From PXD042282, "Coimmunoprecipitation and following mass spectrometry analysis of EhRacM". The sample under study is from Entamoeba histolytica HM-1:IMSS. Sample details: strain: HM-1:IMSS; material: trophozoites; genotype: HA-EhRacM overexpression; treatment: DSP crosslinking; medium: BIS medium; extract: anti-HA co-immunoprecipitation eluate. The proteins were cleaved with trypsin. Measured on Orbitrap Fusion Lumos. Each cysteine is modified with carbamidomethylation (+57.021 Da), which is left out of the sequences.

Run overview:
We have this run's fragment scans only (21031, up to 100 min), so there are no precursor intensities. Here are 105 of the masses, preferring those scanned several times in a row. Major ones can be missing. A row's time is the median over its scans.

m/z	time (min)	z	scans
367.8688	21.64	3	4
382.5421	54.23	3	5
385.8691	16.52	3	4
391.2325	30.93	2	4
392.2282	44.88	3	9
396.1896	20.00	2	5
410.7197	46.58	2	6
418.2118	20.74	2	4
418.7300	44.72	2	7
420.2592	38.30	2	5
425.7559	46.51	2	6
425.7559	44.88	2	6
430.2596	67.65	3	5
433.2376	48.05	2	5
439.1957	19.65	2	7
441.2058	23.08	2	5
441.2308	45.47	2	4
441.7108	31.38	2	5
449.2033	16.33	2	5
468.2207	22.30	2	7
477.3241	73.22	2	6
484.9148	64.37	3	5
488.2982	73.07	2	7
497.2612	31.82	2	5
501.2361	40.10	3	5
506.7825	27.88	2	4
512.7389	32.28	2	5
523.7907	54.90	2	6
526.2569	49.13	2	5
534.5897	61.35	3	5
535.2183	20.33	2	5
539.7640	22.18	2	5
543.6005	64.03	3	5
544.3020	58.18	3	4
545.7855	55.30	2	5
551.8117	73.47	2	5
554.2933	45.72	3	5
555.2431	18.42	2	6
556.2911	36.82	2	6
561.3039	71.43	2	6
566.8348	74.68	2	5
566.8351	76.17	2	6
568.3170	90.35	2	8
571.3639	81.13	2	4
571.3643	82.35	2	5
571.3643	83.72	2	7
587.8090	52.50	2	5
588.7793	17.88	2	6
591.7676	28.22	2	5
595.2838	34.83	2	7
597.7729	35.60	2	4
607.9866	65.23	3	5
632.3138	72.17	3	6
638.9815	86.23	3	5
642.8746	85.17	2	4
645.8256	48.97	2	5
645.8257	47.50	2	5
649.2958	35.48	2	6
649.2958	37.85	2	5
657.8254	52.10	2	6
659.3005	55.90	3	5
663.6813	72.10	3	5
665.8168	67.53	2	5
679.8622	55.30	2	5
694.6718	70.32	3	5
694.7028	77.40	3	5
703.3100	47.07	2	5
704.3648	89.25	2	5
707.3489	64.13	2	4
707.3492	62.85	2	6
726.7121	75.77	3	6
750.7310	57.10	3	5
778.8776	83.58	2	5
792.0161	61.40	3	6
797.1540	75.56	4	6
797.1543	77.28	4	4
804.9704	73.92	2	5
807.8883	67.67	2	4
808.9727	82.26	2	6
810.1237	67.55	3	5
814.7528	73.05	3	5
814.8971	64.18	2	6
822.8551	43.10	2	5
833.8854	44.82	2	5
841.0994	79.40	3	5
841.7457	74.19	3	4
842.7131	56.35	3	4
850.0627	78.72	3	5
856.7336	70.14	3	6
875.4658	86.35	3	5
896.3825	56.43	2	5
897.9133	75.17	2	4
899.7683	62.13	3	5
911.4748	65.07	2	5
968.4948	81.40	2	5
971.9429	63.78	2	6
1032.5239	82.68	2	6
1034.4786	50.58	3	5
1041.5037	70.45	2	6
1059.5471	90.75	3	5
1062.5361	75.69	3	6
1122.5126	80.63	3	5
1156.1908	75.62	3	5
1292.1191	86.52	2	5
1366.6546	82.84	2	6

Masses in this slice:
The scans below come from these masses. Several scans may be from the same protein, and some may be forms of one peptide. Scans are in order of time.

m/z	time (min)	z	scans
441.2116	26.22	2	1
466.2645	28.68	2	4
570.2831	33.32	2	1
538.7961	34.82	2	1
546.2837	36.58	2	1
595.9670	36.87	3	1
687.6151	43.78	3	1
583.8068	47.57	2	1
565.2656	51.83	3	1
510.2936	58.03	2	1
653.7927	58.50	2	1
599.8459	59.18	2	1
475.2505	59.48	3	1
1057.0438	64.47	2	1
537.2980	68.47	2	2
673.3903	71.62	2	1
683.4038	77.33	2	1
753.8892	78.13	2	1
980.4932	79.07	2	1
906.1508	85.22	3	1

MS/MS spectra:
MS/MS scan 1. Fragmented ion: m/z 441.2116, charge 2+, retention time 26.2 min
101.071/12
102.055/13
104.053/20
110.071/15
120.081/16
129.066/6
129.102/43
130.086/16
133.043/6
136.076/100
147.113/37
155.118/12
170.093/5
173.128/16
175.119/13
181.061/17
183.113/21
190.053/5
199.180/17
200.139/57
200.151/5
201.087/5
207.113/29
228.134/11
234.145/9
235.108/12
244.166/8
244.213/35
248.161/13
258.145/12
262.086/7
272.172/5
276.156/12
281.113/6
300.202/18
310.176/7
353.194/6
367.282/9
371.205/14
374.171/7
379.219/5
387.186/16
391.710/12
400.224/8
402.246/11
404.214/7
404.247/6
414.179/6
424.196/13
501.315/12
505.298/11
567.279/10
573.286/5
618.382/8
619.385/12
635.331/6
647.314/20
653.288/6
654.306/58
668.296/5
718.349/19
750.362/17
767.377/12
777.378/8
Peaks accounted for:
| m/z | ion |
|---|---|
| 147.113 | y1 +K |
| 234.145 | y2 +S |
| 371.205 | y3 +H |
| 647.314 | y5 +FE |
| 718.349 | y6 +A |
| 235.108 | b2 +YA |
| 129.102 | y1-H2O |
| 130.086 | y1-NH3 |
| 353.194 | y3-H2O |
| 207.113 | a2 |
| 414.179 | internal FEH |
| 102.055 | immonium E |
| 110.071 | immonium H |
| 120.081 | immonium F |
| 136.076 | immonium Y |
Best candidate: YAFEHSK (0.99)
Source protein: Heat shock protein 70, putative (EHI_133950, B1N3C9)

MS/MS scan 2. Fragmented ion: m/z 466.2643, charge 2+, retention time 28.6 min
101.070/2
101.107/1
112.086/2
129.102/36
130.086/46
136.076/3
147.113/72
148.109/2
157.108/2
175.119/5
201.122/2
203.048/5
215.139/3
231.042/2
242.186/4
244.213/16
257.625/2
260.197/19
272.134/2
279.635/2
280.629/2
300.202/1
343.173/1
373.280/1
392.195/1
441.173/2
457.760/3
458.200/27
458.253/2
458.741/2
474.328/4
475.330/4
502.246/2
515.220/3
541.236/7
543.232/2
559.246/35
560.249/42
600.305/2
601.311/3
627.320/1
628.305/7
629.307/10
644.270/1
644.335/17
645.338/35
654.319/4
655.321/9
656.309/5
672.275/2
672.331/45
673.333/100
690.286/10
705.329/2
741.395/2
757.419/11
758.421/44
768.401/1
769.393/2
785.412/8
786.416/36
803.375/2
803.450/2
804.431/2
Peaks accounted for: no assignments
Best candidate: no peptide assigned

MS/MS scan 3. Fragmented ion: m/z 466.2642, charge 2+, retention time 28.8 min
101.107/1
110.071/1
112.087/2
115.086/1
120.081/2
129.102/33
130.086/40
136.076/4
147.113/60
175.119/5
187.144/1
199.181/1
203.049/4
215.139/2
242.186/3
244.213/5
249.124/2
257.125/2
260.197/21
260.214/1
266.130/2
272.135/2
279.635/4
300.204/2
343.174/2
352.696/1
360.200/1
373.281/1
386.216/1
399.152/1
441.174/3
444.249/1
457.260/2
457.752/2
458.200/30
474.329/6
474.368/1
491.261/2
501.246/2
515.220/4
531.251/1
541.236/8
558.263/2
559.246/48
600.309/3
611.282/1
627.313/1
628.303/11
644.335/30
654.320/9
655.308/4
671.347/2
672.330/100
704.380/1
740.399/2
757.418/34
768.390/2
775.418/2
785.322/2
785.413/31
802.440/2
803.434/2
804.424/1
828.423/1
Peaks accounted for: no assignments
Best candidate: no confident match

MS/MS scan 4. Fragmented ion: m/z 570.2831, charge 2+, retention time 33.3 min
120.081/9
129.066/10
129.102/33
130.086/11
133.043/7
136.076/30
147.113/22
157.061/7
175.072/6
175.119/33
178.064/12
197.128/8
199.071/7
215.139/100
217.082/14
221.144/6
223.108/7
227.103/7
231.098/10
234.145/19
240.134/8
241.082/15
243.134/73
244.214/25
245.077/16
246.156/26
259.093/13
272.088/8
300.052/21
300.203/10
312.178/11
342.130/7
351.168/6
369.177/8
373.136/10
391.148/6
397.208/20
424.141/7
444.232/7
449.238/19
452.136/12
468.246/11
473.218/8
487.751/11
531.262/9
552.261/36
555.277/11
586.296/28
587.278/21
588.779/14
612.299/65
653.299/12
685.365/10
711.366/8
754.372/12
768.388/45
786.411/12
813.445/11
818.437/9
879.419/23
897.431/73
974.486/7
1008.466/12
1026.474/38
Peaks accounted for:
| m/z | ion |
|---|---|
| 147.113 | y1 +K |
| 234.145 | y2 +S |
| 397.208 | y3 +Y |
| 468.246 | y4 +A |
| 555.277 | y5 +S |
| 612.299 | y6 +G |
| 711.366 | y7 +V |
| 768.388 | y8 +G |
| 897.431 | y9 +E |
| 1026.474 | y10 +E |
| 243.134 | b2 +IE |
| 129.102 | y1-H2O |
| 130.086 | y1-NH3 |
| 879.419 | y9-H2O |
| 1008.466 | y10-H2O |
| 215.139 | a2 |
| 231.098 | internal EE-CO |
| 241.082 | internal EE-H2O |
| 259.093 | internal EE |
| 136.076 | immonium Y |
Best candidate: IEEGVGSAYSK (0.99)
Source protein: Autophagy protein apg7, putative (EHI_064700, C4M0D6)
Another precursor seems to contribute: SSDTLVDEEEDSSTTVHHHR [z=4] - b2 175.072, y1 175.119, y2 312.178, b4 391.148, y3 449.238, y4 586.296, y5 685.365, y6 786.411, y8 974.486

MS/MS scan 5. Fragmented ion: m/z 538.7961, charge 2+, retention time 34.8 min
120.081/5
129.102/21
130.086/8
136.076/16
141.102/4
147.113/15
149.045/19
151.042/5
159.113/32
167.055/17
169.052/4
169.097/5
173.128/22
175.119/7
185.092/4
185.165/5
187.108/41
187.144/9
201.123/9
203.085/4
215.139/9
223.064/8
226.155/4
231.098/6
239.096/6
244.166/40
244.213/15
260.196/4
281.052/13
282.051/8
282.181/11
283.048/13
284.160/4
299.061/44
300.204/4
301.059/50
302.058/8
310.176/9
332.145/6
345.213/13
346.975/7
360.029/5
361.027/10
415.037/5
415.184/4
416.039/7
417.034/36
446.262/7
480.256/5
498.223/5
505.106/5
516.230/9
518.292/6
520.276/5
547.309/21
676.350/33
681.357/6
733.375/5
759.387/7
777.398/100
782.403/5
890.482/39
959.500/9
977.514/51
Peaks accounted for:
| m/z | ion |
|---|---|
| 147.113 | y1 +K |
| 244.166 | y2 +P |
| 345.213 | y3 +T |
| 446.262 | y4 +T |
| 547.309 | y5 +T |
| 676.350 | y6 +E |
| 777.398 | y7 +T |
| 890.482 | y8 +I |
| 977.514 | y9 +S |
| 187.108 | b2 +VS |
| 129.102 | y1-H2O |
| 130.086 | y1-NH3 |
| 226.155 | y2-H2O |
| 759.387 | y7-H2O |
| 959.500 | y9-H2O |
| 480.256 | y9-H2O^2+ |
| 169.097 | b2-H2O |
| 282.181 | b3-H2O |
| 159.113 | a2 |
| 173.128 | internal SI-CO |
| 187.144 | internal IT-CO |
| 201.123 | internal SI |
| 215.139 | internal IT |
| 231.098 | internal TE |
| 332.145 | internal TET |
Best candidate: VSITETTTPK (0.99)
Source protein: LIM zinc finger domain containing protein (EHI_004170, C4LYP1)

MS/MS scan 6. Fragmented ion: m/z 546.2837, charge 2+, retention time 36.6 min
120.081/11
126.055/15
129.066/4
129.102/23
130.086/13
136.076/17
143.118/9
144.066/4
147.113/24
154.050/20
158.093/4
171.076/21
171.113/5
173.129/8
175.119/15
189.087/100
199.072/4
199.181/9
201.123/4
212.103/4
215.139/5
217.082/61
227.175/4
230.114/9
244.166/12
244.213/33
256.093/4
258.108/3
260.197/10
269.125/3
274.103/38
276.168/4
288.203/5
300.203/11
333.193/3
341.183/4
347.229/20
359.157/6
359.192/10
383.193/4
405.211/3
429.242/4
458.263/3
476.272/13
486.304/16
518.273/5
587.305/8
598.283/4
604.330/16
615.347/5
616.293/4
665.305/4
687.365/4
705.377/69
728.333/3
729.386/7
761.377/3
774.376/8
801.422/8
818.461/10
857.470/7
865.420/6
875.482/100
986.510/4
Peaks accounted for:
| m/z | ion |
|---|---|
| 147.113 | y1 +K |
| 260.197 | y2 +L |
| 347.229 | y3 +S |
| 476.272 | y4 +E |
| 604.330 | y5 +Q |
| 705.377 | y6 +T |
| 818.461 | y7 +L |
| 875.482 | y8 +G |
| 217.082 | b2 +SE |
| 274.103 | b3 +G |
| 616.293 | b6 +LTQ |
| 129.102 | y1-H2O |
| 130.086 | y1-NH3 |
| 458.263 | y4-H2O |
| 587.305 | y5-NH3 |
| 687.365 | y6-H2O |
| 857.470 | y8-H2O |
| 429.242 | y8-H2O^2+ |
| 986.510 | y9-H2O |
| 199.072 | b2-H2O |
| 256.093 | b3-H2O |
| 598.283 | b6-H2O |
| 189.087 | a2 |
| 143.118 | internal GL-CO |
| 171.113 | internal GL |
| 173.129 | internal SL-CO |
| 201.123 | internal SL |
| 212.103 | internal TQ-H2O |
| 215.139 | internal LT |
| 230.114 | internal TQ |
| 258.108 | internal QE |
| 359.157 | internal TQE |
Best candidate: SEGLTQESLK (0.99)
Source protein: Geranylgeranyl transferase type-1 subunit beta (EHI_077230, C4M2T2)

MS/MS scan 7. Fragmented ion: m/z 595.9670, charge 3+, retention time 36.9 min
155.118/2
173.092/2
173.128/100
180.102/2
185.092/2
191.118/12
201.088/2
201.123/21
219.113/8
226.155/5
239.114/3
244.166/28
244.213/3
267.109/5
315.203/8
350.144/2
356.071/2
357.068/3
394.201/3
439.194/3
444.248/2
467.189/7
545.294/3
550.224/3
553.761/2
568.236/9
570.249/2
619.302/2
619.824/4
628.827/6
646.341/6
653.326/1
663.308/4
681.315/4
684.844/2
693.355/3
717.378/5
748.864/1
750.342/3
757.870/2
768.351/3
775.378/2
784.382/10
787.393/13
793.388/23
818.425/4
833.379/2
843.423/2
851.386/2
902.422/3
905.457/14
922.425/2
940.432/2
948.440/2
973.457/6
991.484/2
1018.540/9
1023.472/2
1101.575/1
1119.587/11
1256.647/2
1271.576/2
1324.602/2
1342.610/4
Peaks accounted for:
| m/z | ion |
|---|---|
| 244.166 | y2 +PK |
| 315.203 | y3 +A |
| 444.248 | y4 +E |
| 545.294 | y5 +T |
| 646.341 | y6 +T |
| 717.378 | y7 +A |
| 818.425 | y8 +T |
| 905.457 | y9 +S |
| 1018.540 | y10 +I |
| 1119.587 | y11 +T |
| 1256.647 | y12 +H |
| 628.827 | y12^2+ |
| 693.355 | y13^2+ +E |
| 757.870 | y14^2+ +E |
| 793.388 | y15^2+ +A |
| 201.123 | b2 +TV |
| 768.351 | b7 |
| 226.155 | y2-H2O |
| 1101.575 | y11-H2O |
| 619.824 | y12-H2O^2+ |
| 748.864 | y14-H2O^2+ |
| 784.382 | y15-H2O^2+ |
| 750.342 | b7-H2O |
| 173.128 | a2 |
| 173.092 | internal TA |
| 201.088 | internal AE |
| 239.114 | internal HT |
| 267.109 | internal EH |
| 467.189 | internal AEEH |
Best candidate: TVAEEHTISTATTEAPK (0.99)
Source protein: LIM zinc finger domain containing protein (EHI_004170, C4LYP1)
Another precursor seems to contribute: AFADPANATDAK [z=2] - b2 219.113, y6 619.302, y8 787.393, y9 902.422, y10 973.457

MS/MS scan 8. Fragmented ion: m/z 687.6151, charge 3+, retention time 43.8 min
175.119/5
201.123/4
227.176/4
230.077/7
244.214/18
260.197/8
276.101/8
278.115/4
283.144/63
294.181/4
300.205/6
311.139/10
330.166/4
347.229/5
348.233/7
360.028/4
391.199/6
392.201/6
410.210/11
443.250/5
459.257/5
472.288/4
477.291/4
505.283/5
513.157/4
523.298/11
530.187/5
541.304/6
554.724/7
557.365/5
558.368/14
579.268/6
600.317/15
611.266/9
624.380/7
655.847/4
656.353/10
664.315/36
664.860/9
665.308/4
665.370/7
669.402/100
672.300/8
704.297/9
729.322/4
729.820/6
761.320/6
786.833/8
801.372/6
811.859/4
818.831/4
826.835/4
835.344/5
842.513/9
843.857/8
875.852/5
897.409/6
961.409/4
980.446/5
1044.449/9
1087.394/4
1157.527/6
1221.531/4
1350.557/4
Peaks accounted for:
| m/z | ion |
|---|---|
| 260.197 | y2 +LK |
| 664.315 | y5 +PCM(+15.99) |
| 801.372 | y6 +H |
| 961.409 | y7 +C |
| 554.724 | y8^2+ +M(+15.99) |
| 1221.531 | y9 +I |
| 611.266 | y9^2+ |
| 1350.557 | y10 +E |
| 704.297 | y11^2+ +G |
| 761.320 | y12^2+ +N |
| 818.831 | y13^2+ +D |
| 875.852 | y14^2+ +N |
| 311.139 | b2 +FY |
| 600.317 | y5-CH4SO |
| 897.409 | y7-CH4SO |
| 1044.449 | y8-CH4SO |
| 1157.527 | y9-CH4SO |
| 579.268 | y9-CH4SO^2+ |
| 672.300 | y11-CH4SO^2+ |
| 729.322 | y12-CH4SO^2+ |
| 786.833 | y13-CH4SO^2+ |
| 843.857 | y14-CH4SO^2+ |
| 283.144 | a2 |
| 729.820 | y12-CH4SO^2+ 13C |
Best candidate: FYNDNGEIM(+15.99)CHPCM(+15.99)LK (0.99)
Source protein: LIM zinc finger domain containing protein (EHI_004170, C4LYP1)

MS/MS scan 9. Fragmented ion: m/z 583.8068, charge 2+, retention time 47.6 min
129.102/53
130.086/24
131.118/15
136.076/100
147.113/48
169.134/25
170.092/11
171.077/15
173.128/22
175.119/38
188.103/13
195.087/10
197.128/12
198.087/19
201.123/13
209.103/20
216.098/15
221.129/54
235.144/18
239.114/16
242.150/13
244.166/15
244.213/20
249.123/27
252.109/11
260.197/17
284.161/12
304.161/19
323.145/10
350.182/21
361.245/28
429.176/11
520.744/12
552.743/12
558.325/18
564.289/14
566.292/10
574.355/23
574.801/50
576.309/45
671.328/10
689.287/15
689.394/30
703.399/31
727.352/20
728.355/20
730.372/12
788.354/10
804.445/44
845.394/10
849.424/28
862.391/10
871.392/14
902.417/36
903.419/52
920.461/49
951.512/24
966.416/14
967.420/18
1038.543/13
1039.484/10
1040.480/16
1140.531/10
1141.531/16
Peaks accounted for:
| m/z | ion |
|---|---|
| 147.113 | y1 +K |
| 260.197 | y2 +I |
| 361.245 | y3 +T |
| 574.355 | y5 +NV |
| 703.399 | y6 +E |
| 804.445 | y7 +T |
| 951.512 | y8 +F |
| 1038.543 | y9 +S |
| 216.098 | b2 +QS |
| 129.102 | y1-H2O |
| 130.086 | y1-NH3 |
| 198.087 | b2-H2O |
| 689.287 | b6-H2O |
| 788.354 | b7-H2O |
| 188.103 | a2 |
| 574.801 | precursor-H2O^2+ |
Best candidate: QSFTENVTIK (0.99)
Source protein: LIM zinc finger domain containing protein (EHI_004170, C4LYP1)
Another precursor seems to contribute: TFACIGGTSVR [z=2] - y1 175.119, b2 249.123, y6 576.309, y7 689.394, y8 849.424, y9 920.461

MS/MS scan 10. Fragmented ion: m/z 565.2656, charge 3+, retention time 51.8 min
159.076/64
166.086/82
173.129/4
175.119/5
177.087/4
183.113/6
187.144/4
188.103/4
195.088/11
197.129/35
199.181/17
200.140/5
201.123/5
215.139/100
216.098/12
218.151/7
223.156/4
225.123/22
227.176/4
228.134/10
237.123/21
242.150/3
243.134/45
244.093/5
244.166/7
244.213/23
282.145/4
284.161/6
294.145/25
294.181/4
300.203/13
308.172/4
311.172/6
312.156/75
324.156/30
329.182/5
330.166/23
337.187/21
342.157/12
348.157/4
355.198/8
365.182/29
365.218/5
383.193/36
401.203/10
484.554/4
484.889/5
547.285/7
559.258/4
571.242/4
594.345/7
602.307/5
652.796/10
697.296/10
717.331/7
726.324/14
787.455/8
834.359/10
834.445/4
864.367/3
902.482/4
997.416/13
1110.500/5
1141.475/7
Peaks accounted for:
| m/z | ion |
|---|---|
| 294.181 | y2 +FK |
| 697.296 | y5 +NEC |
| 834.359 | y6 +H |
| 997.416 | y7 +Y |
| 1110.500 | y8 +I |
| 652.796 | y10^2+ +GH |
| 726.324 | y11^2+ +F |
| 484.554 | y11^3+ |
| 243.134 | b2 +EI |
| 717.331 | y11-H2O^2+ |
| 225.123 | b2-H2O |
| 215.139 | a2 |
| 559.258 | precursor-H2O^3+ |
| 308.172 | internal GHI |
| 342.157 | internal FGH |
| 484.889 | y11^3+ 13C |
Best candidate: EIFGHIYHNECFK (0.99)
Source protein: LIM zinc finger domain containing protein (EHI_004170, C4LYP1)

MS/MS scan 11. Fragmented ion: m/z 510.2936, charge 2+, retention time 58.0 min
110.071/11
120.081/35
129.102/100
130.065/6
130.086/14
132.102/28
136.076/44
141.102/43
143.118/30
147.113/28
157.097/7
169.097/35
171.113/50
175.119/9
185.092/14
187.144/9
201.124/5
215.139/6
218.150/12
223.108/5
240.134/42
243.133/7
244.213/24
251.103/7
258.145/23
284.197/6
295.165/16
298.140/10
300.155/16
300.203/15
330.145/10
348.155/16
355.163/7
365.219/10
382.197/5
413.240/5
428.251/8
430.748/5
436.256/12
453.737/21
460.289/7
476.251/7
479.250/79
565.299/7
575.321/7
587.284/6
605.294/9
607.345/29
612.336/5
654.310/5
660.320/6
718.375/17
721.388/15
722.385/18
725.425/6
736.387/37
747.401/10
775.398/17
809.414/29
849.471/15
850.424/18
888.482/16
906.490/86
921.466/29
Peaks accounted for:
| m/z | ion |
|---|---|
| 132.102 | y1 +L |
| 295.165 | y2 +Y |
| 382.197 | y3 +S |
| 479.250 | y4 +P |
| 607.345 | y5 +K |
| 736.387 | y6 +E |
| 849.471 | y7 +I |
| 906.490 | y8 +G |
| 171.113 | b2 +IG |
| 284.197 | b3 +I |
| 413.240 | b4 +E |
| 725.425 | b7 +KPS |
| 888.482 | b8 +Y |
| 718.375 | y6-H2O |
| 143.118 | a2 |
| 300.155 | internal GIE |
| 330.145 | internal PSY-H2O |
| 348.155 | internal PSY |
| 428.251 | internal GIEK |
| 476.251 | internal KPSY |
| 136.076 | immonium Y |
Best candidate: IGIEKPSYL (0.99)
Source protein: Geranylgeranyl transferase type-1 subunit beta (EHI_077230, C4M2T2)

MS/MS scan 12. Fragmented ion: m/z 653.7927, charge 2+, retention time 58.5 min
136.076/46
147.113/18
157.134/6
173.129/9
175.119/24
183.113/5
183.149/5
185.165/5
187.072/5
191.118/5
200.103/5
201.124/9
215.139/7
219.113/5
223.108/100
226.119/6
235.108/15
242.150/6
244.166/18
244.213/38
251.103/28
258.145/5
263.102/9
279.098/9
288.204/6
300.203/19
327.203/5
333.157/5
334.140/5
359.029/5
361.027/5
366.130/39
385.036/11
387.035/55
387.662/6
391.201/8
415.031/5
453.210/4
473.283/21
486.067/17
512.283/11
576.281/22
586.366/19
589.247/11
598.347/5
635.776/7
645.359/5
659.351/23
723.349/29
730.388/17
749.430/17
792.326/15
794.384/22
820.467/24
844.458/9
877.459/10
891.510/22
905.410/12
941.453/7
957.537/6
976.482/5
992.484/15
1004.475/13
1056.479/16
Peaks accounted for:
| m/z | ion |
|---|---|
| 147.113 | y1 +K |
| 244.166 | y2 +P |
| 391.201 | y3 +M(+15.99) |
| 576.281 | y5 +GQ |
| 723.349 | y6 +F |
| 794.384 | y7 +A |
| 941.453 | y8 +F |
| 1056.479 | y9 +D |
| 251.103 | b2 +SY |
| 366.130 | b3 +D |
| 327.203 | y3-CH4SO |
| 512.283 | y5-CH4SO |
| 659.351 | y6-CH4SO |
| 730.388 | y7-CH4SO |
| 877.459 | y8-CH4SO |
| 992.484 | y9-CH4SO |
| 223.108 | a2 |
| 333.157 | internal FGQ |
| 334.140 | internal DFA |
| 136.076 | immonium Y |
Best candidate: SYDFAFGQM(+15.99)PK (0.99)
Source protein: Geranylgeranyl transferase type-1 subunit beta (EHI_077230, C4M2T2)

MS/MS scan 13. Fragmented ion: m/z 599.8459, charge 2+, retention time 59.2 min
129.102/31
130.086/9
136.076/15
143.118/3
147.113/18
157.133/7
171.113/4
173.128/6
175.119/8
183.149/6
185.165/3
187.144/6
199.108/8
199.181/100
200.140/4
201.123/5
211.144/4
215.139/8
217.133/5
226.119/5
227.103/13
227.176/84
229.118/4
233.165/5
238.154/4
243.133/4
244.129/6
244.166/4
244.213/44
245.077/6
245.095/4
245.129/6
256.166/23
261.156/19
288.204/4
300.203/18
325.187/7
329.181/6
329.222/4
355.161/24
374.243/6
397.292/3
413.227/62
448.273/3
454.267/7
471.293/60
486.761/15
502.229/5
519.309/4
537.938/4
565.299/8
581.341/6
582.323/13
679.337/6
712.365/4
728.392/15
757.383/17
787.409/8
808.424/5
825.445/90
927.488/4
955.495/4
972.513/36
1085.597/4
Peaks accounted for:
| m/z | ion |
|---|---|
| 147.113 | y1 +K |
| 261.156 | y2 +N |
| 413.227 | y7^2+ |
| 972.513 | y8 +F |
| 486.761 | y8^2+ |
| 1085.597 | y9 +L |
| 227.176 | b2 +IL |
| 374.243 | b3 +F |
| 471.293 | b4 +P |
| 728.392 | b6 +EQ |
| 825.445 | b7 +P |
| 129.102 | y1-H2O |
| 130.086 | y1-NH3 |
| 244.129 | y2-NH3 |
| 454.267 | y4-NH3 |
| 955.495 | y8-NH3 |
| 582.323 | b5-H2O |
| 808.424 | b7-NH3 |
| 199.181 | a2 |
| 183.149 | internal PI-CO |
| 199.108 | internal PE-CO |
| 211.144 | internal PI |
| 217.133 | internal FP-CO |
| 226.119 | internal QP |
| 227.103 | internal PE |
| 245.129 | internal FP |
| 325.187 | internal PIN |
| 355.161 | internal PEQ |
| 502.229 | internal FPEQ |
| 565.299 | internal PEQPI |
| 679.337 | internal PEQPIN |
Best candidate: ILFPEQPINK (0.99)
Source protein: Geranylgeranyl transferase type-1 subunit beta (EHI_077230, C4M2T2)

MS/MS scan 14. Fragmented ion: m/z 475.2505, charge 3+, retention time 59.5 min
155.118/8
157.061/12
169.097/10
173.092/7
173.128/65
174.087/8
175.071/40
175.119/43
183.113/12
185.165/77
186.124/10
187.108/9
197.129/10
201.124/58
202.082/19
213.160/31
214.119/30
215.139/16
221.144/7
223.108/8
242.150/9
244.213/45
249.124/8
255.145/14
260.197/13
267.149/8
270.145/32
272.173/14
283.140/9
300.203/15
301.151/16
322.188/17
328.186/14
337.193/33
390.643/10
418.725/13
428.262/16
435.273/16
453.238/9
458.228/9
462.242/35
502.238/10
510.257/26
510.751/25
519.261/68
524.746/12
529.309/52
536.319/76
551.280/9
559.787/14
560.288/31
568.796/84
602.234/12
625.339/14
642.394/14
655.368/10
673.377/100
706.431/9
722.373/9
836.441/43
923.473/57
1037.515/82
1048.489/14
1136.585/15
Peaks accounted for:
| m/z | ion |
|---|---|
| 175.119 | y1 +R |
| 322.188 | y2 +F |
| 435.273 | y3 +L |
| 536.319 | y4 +T |
| 673.377 | y5 +H |
| 337.193 | y5^2+ |
| 836.441 | y6 +Y |
| 418.725 | y6^2+ |
| 923.473 | y7 +S |
| 462.242 | y7^2+ |
| 1037.515 | y8 +N |
| 519.261 | y8^2+ |
| 1136.585 | y9 +V |
| 568.796 | y9^2+ |
| 625.339 | y10^2+ +I |
| 175.071 | b2 +SS |
| 655.368 | y5-H2O |
| 328.186 | y5-H2O^2+ |
| 453.238 | y7-H2O^2+ |
| 510.257 | y8-H2O^2+ |
| 510.751 | y8-NH3^2+ |
| 559.787 | y9-H2O^2+ |
| 560.288 | y9-NH3^2+ |
| 157.061 | b2-H2O |
| 270.145 | b3-H2O |
| 173.128 | internal SI-CO |
| 174.087 | internal NS-CO |
| 183.113 | internal SI-H2O |
| 185.165 | internal IV-CO |
| 186.124 | internal VN-CO |
| 197.129 | internal TL-H2O |
| 201.124 | internal SI |
| 202.082 | internal NS |
| 213.160 | internal IV |
| 214.119 | internal VN |
| 215.139 | internal TL |
| 283.140 | internal VNS-H2O |
| 301.151 | internal VNS |
Best candidate: SSIVNSYHTLFR (0.99)
Source protein: Geranylgeranyl transferase type-1 subunit beta (EHI_077230, C4M2T2)

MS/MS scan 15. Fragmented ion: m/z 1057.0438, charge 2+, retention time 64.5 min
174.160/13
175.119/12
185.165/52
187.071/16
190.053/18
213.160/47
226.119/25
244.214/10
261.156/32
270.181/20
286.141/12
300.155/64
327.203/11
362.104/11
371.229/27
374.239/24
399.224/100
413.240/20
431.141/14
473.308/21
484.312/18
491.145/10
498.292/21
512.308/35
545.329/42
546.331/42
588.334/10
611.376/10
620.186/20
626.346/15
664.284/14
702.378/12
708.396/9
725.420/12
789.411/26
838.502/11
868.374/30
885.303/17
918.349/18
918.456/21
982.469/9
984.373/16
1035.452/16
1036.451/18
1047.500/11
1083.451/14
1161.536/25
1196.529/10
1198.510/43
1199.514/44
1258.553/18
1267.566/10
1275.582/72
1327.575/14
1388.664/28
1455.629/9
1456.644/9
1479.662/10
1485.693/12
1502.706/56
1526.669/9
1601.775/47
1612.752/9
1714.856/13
Peaks accounted for:
| m/z | ion |
|---|---|
| 261.156 | y2 +NK |
| 374.239 | y3 +L |
| 473.308 | y4 +V |
| 588.334 | y5 +D |
| 702.378 | y6 +N |
| 789.411 | y7 +S |
| 918.456 | y8 +E |
| 1047.500 | y9 +E |
| 1161.536 | y10 +N |
| 1275.582 | y11 +N |
| 1388.664 | y12 +I |
| 1502.706 | y13 +N |
| 1601.775 | y14 +V |
| 1714.856 | y15 +I |
| 213.160 | b2 +VI |
| 270.181 | b3 +G |
| 399.224 | b4 +E |
| 512.308 | b5 +I |
| 611.376 | b6 +V |
| 725.420 | b7 +N |
| 838.502 | b8 +I |
| 1258.553 | y11-NH3 |
| 1485.693 | y13-NH3 |
| 708.396 | b7-NH3 |
| 185.165 | a2 |
| 371.229 | a4 |
| 484.312 | a5 |
| 187.071 | internal GE |
| 300.155 | internal IGE |
| 327.203 | internal IVN |
| 413.240 | internal IGEI |
Best candidate: VIGEIVNINNEESNDVLNK (0.99)
Source protein: Autophagy protein apg7, putative (EHI_064700, C4M0D6)

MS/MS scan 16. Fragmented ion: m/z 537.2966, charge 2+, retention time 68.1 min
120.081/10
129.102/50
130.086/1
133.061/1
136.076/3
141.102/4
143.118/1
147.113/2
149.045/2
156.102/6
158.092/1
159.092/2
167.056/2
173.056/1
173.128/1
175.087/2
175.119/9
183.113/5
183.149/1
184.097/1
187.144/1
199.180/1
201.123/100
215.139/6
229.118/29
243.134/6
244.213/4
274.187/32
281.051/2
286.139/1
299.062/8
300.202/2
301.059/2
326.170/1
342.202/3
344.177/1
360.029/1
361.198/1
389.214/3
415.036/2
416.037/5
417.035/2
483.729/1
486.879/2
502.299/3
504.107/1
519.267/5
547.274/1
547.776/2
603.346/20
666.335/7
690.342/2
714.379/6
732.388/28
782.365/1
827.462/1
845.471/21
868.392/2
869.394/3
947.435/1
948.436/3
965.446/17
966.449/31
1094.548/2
Peaks accounted for:
| m/z | ion |
|---|---|
| 175.119 | y1 +R |
| 274.187 | y2 +V |
| 389.214 | y3 +D |
| 502.299 | y4 +I |
| 603.346 | y5 +T |
| 732.388 | y6 +E |
| 845.471 | y7 +L |
| 229.118 | b2 +DL |
| 342.202 | b3 +L |
| 158.092 | y1-NH3 |
| 714.379 | y6-H2O |
| 827.462 | y7-H2O |
| 201.123 | a2 |
| 187.144 | internal TI-CO |
| 215.139 | internal TI |
| 243.134 | internal LE |
Best candidate: DLLETIDVR (0.99)
Source protein: RRM domain-containing protein (EHI_013910, B1N2X2)
Another precursor seems to contribute: DIDGLKPSDFGTWR [z=3] - y2 361.198, y4 519.267, y5 666.335, y7 868.392, y8 965.446

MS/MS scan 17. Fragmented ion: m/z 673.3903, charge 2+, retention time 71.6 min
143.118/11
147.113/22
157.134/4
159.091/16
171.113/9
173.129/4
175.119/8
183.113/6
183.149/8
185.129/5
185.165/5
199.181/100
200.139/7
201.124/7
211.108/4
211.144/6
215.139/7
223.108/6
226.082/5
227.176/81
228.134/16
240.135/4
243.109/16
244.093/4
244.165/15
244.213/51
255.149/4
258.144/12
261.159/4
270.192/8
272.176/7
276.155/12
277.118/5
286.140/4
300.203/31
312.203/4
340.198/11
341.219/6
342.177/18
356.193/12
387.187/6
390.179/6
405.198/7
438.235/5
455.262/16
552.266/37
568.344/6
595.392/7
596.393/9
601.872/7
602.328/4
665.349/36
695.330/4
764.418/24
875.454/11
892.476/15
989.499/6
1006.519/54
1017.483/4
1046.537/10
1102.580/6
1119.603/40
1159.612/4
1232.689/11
Peaks accounted for:
| m/z | ion |
|---|---|
| 147.113 | y1 +K |
| 276.155 | y2 +E |
| 405.198 | y3 +E |
| 552.266 | y4 +F |
| 665.349 | y5 +I |
| 764.418 | y6 +V |
| 892.476 | y7 +Q |
| 1006.519 | y8 +N |
| 1119.603 | y9 +I |
| 1232.689 | y10 +L |
| 227.176 | b2 +IL |
| 258.144 | y2-H2O |
| 387.187 | y3-H2O |
| 875.454 | y7-NH3 |
| 989.499 | y8-NH3 |
| 1102.580 | y9-NH3 |
| 199.181 | a2 |
| 200.139 | internal IN-CO |
| 228.134 | internal IN |
| 243.109 | internal NQ |
| 261.159 | internal IF |
| 277.118 | internal FE |
| 341.219 | internal LIN |
| 342.177 | internal NQV |
| 356.193 | internal INQ |
| 455.262 | internal INQV |
Best candidate: ILINQVIFEEK (0.99)
Source protein: Zinc finger, c2h2 type domain containing protein (EHI_158220, C4M2E1)

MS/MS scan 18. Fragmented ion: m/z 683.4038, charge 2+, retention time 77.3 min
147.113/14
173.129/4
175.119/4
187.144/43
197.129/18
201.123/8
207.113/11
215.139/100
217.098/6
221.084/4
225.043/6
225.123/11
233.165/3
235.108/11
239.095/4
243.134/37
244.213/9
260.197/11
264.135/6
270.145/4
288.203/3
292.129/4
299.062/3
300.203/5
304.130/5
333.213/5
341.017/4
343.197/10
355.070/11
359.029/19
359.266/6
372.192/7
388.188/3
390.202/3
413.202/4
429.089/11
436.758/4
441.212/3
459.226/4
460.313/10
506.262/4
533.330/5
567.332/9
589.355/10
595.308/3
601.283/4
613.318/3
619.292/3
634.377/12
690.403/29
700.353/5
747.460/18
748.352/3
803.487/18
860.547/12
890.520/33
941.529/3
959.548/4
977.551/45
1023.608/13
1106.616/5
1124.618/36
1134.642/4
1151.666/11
Peaks accounted for:
| m/z | ion |
|---|---|
| 147.113 | y1 +K |
| 333.213 | y3 +SV |
| 533.330 | y5 +SL |
| 634.377 | y6 +T |
| 747.460 | y7 +L |
| 860.547 | y8 +I |
| 1023.608 | y9 +Y |
| 1151.666 | y10 +Q |
| 215.139 | b2 +TI |
| 343.197 | b3 +Q |
| 506.262 | b4 +Y |
| 1134.642 | y10-NH3 |
| 567.332 | y10-H2O^2+ |
| 197.129 | b2-H2O |
| 187.144 | a2 |
Best candidate: TIQYILTSLSVK (0.99)
Source protein: Geranylgeranyl transferase type-1 subunit beta (EHI_077230, C4M2T2)
Another precursor seems to contribute: ELFSSLTETVLK [z=2] - b2 243.134, y2 260.197, y3 359.266, b3 390.202, y4 460.313, y5 589.355, y6 690.403, y7 803.487, y8 890.520, y9 977.551, y10 1124.618

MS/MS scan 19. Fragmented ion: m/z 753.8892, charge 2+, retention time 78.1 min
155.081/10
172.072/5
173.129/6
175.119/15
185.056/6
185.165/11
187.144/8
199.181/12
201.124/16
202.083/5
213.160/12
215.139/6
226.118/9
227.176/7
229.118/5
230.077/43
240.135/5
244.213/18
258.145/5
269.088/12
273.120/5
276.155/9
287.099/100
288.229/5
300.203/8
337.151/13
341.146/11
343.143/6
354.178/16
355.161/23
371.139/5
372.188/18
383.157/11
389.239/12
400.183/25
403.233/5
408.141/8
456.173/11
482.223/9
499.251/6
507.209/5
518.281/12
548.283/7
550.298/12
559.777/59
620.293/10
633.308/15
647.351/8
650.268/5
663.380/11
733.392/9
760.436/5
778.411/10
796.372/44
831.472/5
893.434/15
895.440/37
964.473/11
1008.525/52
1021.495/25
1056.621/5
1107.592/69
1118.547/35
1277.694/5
Peaks accounted for:
| m/z | ion |
|---|---|
| 276.155 | y2 +EK |
| 389.239 | y3 +L |
| 518.281 | y4 +E |
| 633.308 | y5 +D |
| 796.372 | y6 +Y |
| 895.440 | y7 +V |
| 1008.525 | y8 +L |
| 1107.592 | y9 +V |
| 1277.694 | y11 +GI |
| 230.077 | b2 +DN |
| 287.099 | b3 +G |
| 400.183 | b4 +I |
| 499.251 | b5 +V |
| 258.145 | y2-H2O |
| 269.088 | b3-H2O |
| 383.157 | b4-NH3 |
| 482.223 | b5-NH3 |
| 202.083 | a2 |
| 372.188 | a4 |
| 172.072 | internal NG |
| 185.165 | internal IV-CO |
| 213.160 | internal IV |
| 408.141 | internal YDE |
| 507.209 | internal VYDE |
Best candidate: DNGIVLVYDELEK (0.99)
Source protein: Zinc finger, c2h2 type domain containing protein (EHI_158220, C4M2E1)

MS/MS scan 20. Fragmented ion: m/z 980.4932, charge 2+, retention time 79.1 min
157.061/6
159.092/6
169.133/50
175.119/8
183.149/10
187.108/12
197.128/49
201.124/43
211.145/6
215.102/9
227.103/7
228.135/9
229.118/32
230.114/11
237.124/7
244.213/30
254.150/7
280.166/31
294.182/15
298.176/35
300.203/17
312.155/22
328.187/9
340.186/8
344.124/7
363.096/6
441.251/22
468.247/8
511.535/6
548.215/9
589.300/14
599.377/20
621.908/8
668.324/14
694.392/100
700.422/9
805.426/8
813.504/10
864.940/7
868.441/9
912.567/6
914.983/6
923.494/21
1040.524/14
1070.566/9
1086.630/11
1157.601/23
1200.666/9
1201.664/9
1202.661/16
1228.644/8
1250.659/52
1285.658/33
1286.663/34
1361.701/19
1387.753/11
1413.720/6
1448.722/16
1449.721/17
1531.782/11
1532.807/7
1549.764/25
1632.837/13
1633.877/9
Peaks accounted for:
| m/z | ion |
|---|---|
| 294.182 | y2 +FK |
| 441.251 | y3 +F |
| 694.392 | y6 +PGV |
| 923.494 | y8 +TQ |
| 1070.566 | y9 +F |
| 1157.601 | y10 +S |
| 1228.644 | y11 +A |
| 1285.658 | y12 +G |
| 1448.722 | y13 +Y |
| 1549.764 | y14 +T |
| 215.102 | b2 +DV |
| 312.155 | b3 +P |
| 805.426 | y7-NH3 |
| 864.940 | y16-NH3^2+ |
| 187.108 | a2 |
| 254.150 | internal PGV |
| 280.166 | internal PVT-H2O |
| 298.176 | internal PVT |
| 589.300 | internal PVTYGA |
| 1286.663 | y12 13C |
| 1449.721 | y13 13C |
Best candidate: DVPVTYGASFTQPGVFFK (0.99)
Source protein: Endoplasmic reticulum-golgi intermediate compartment protein (EHI_153200, C4LSB2)

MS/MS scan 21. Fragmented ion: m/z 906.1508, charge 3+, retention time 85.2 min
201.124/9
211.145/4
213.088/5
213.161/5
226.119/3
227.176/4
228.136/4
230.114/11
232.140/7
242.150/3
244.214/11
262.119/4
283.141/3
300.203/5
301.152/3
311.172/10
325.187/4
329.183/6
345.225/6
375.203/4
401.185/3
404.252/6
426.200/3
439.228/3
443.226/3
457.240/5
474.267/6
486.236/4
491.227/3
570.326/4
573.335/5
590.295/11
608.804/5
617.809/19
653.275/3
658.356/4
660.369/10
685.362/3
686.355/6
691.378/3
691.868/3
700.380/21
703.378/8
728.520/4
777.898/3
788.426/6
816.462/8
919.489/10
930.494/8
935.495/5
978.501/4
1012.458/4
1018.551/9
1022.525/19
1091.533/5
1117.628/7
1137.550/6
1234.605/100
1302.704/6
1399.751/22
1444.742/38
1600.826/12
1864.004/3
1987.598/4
Peaks accounted for:
| m/z | ion |
|---|---|
| 232.140 | y2 +GR |
| 345.225 | y3 +I |
| 474.267 | y4 +E |
| 573.335 | y5 +V |
| 660.369 | y6 +S |
| 788.426 | y7 +Q |
| 935.495 | y8 +F |
| 1022.525 | y9 +S |
| 1137.550 | y10 +D |
| 1234.605 | y11 +P |
| 617.809 | y11^2+ |
| 1444.742 | y13 +PL |
| 201.124 | b2 +VT |
| 329.183 | b3 +Q |
| 443.226 | b4 +N |
| 590.295 | b5 +F |
| 703.378 | b6 +I |
| 816.462 | b7 +I |
| 457.240 | y4-NH3 |
| 608.804 | y11-H2O^2+ |
| 777.898 | y14-H2O^2+ |
| 311.172 | b3-H2O |
| 426.200 | b4-NH3 |
| 685.362 | b6-H2O |
| 686.355 | b6-NH3 |
| 211.145 | internal PL |
| 213.088 | internal PD |
| 226.119 | internal QP |
| 227.176 | internal II |
| 228.136 | internal IGG |
| 230.114 | internal TQ |
| 262.119 | internal NF |
| 375.203 | internal NFI |
| 491.227 | internal TQNF |
Best candidate: VTQNFIIGGLTQPLPDSFQSVEIGR (0.99)
Source protein: Geranylgeranyl transferase type-1 subunit beta (EHI_077230, C4M2T2)
Another precursor seems to contribute: VLGGSPGQVVDTWLGLSK [z=2] - b2 213.161, y4 404.252, y8 919.489, y9 1018.551, y10 1117.628, y12 1302.704, y13 1399.751, y16 1600.826

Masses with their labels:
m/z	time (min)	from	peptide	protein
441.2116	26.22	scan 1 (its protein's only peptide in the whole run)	YAFEHSK	Heat shock protein 70, putative (B1N3C9) (rests on one peptide)
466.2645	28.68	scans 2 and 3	unknown	-
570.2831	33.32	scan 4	IEEGVGSAYSK	Autophagy protein apg7, putative (C4M0D6)
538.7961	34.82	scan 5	VSITETTTPK	LIM zinc finger domain containing protein (C4LYP1)
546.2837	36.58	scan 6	SEGLTQESLK	Geranylgeranyl transferase type-1 subunit beta (C4M2T2)
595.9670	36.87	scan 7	TVAEEHTISTATTEAPK	LIM zinc finger domain containing protein (C4LYP1)
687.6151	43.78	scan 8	FYNDNGEIM(+15.99)CHPCM(+15.99)LK	LIM zinc finger domain containing protein (C4LYP1)
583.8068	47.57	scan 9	QSFTENVTIK	LIM zinc finger domain containing protein (C4LYP1)
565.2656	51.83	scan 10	EIFGHIYHNECFK	LIM zinc finger domain containing protein (C4LYP1)
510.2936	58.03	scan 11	IGIEKPSYL	Geranylgeranyl transferase type-1 subunit beta (C4M2T2)
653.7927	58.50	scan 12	SYDFAFGQM(+15.99)PK	Geranylgeranyl transferase type-1 subunit beta (C4M2T2)
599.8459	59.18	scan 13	ILFPEQPINK	Geranylgeranyl transferase type-1 subunit beta (C4M2T2)
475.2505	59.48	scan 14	SSIVNSYHTLFR	Geranylgeranyl transferase type-1 subunit beta (C4M2T2)
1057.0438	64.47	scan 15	VIGEIVNINNEESNDVLNK	Autophagy protein apg7, putative (C4M0D6)
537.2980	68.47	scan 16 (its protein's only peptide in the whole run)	DLLETIDVR	RRM domain-containing protein (B1N2X2) (rests on one peptide)
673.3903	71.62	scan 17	ILINQVIFEEK	Zinc finger, c2h2 type domain containing protein (C4M2E1)
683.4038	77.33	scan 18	TIQYILTSLSVK	Geranylgeranyl transferase type-1 subunit beta (C4M2T2)
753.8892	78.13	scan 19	DNGIVLVYDELEK	Zinc finger, c2h2 type domain containing protein (C4M2E1)
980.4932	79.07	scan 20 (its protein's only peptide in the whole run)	DVPVTYGASFTQPGVFFK	Endoplasmic reticulum-golgi intermediate compartment protein (C4LSB2) (rests on one peptide)
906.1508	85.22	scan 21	VTQNFIIGGLTQPLPDSFQSVEIGR	Geranylgeranyl transferase type-1 subunit beta (C4M2T2)

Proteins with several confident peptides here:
- Scans 4 and 15: 2 peptides of Autophagy protein apg7, putative (EHI_064700, C4M0D6). These scans cover residues 133-151 and 518-528 of its 581 residues.
- Scans 5, 7, 8, 9 and 10: 5 peptides of LIM zinc finger domain containing protein (EHI_004170, C4LYP1). These scans cover residues 25-34, 55-81, 97-109 and 123-138 of its 171 residues.
- Scans 6, 11, 12, 13, 14, 18 and 21: 7 peptides of Geranylgeranyl transferase type-1 subunit beta (EHI_077230, C4M2T2). These scans cover residues 8-42, 55-64, 71-82, 129-140, 192-202 and 329-337 of its 337 residues.
- Scans 17 and 19: 2 peptides of Zinc finger, c2h2 type domain containing protein (EHI_158220, C4M2E1). These scans cover residues 12-24 and 130-140 of its 371 residues.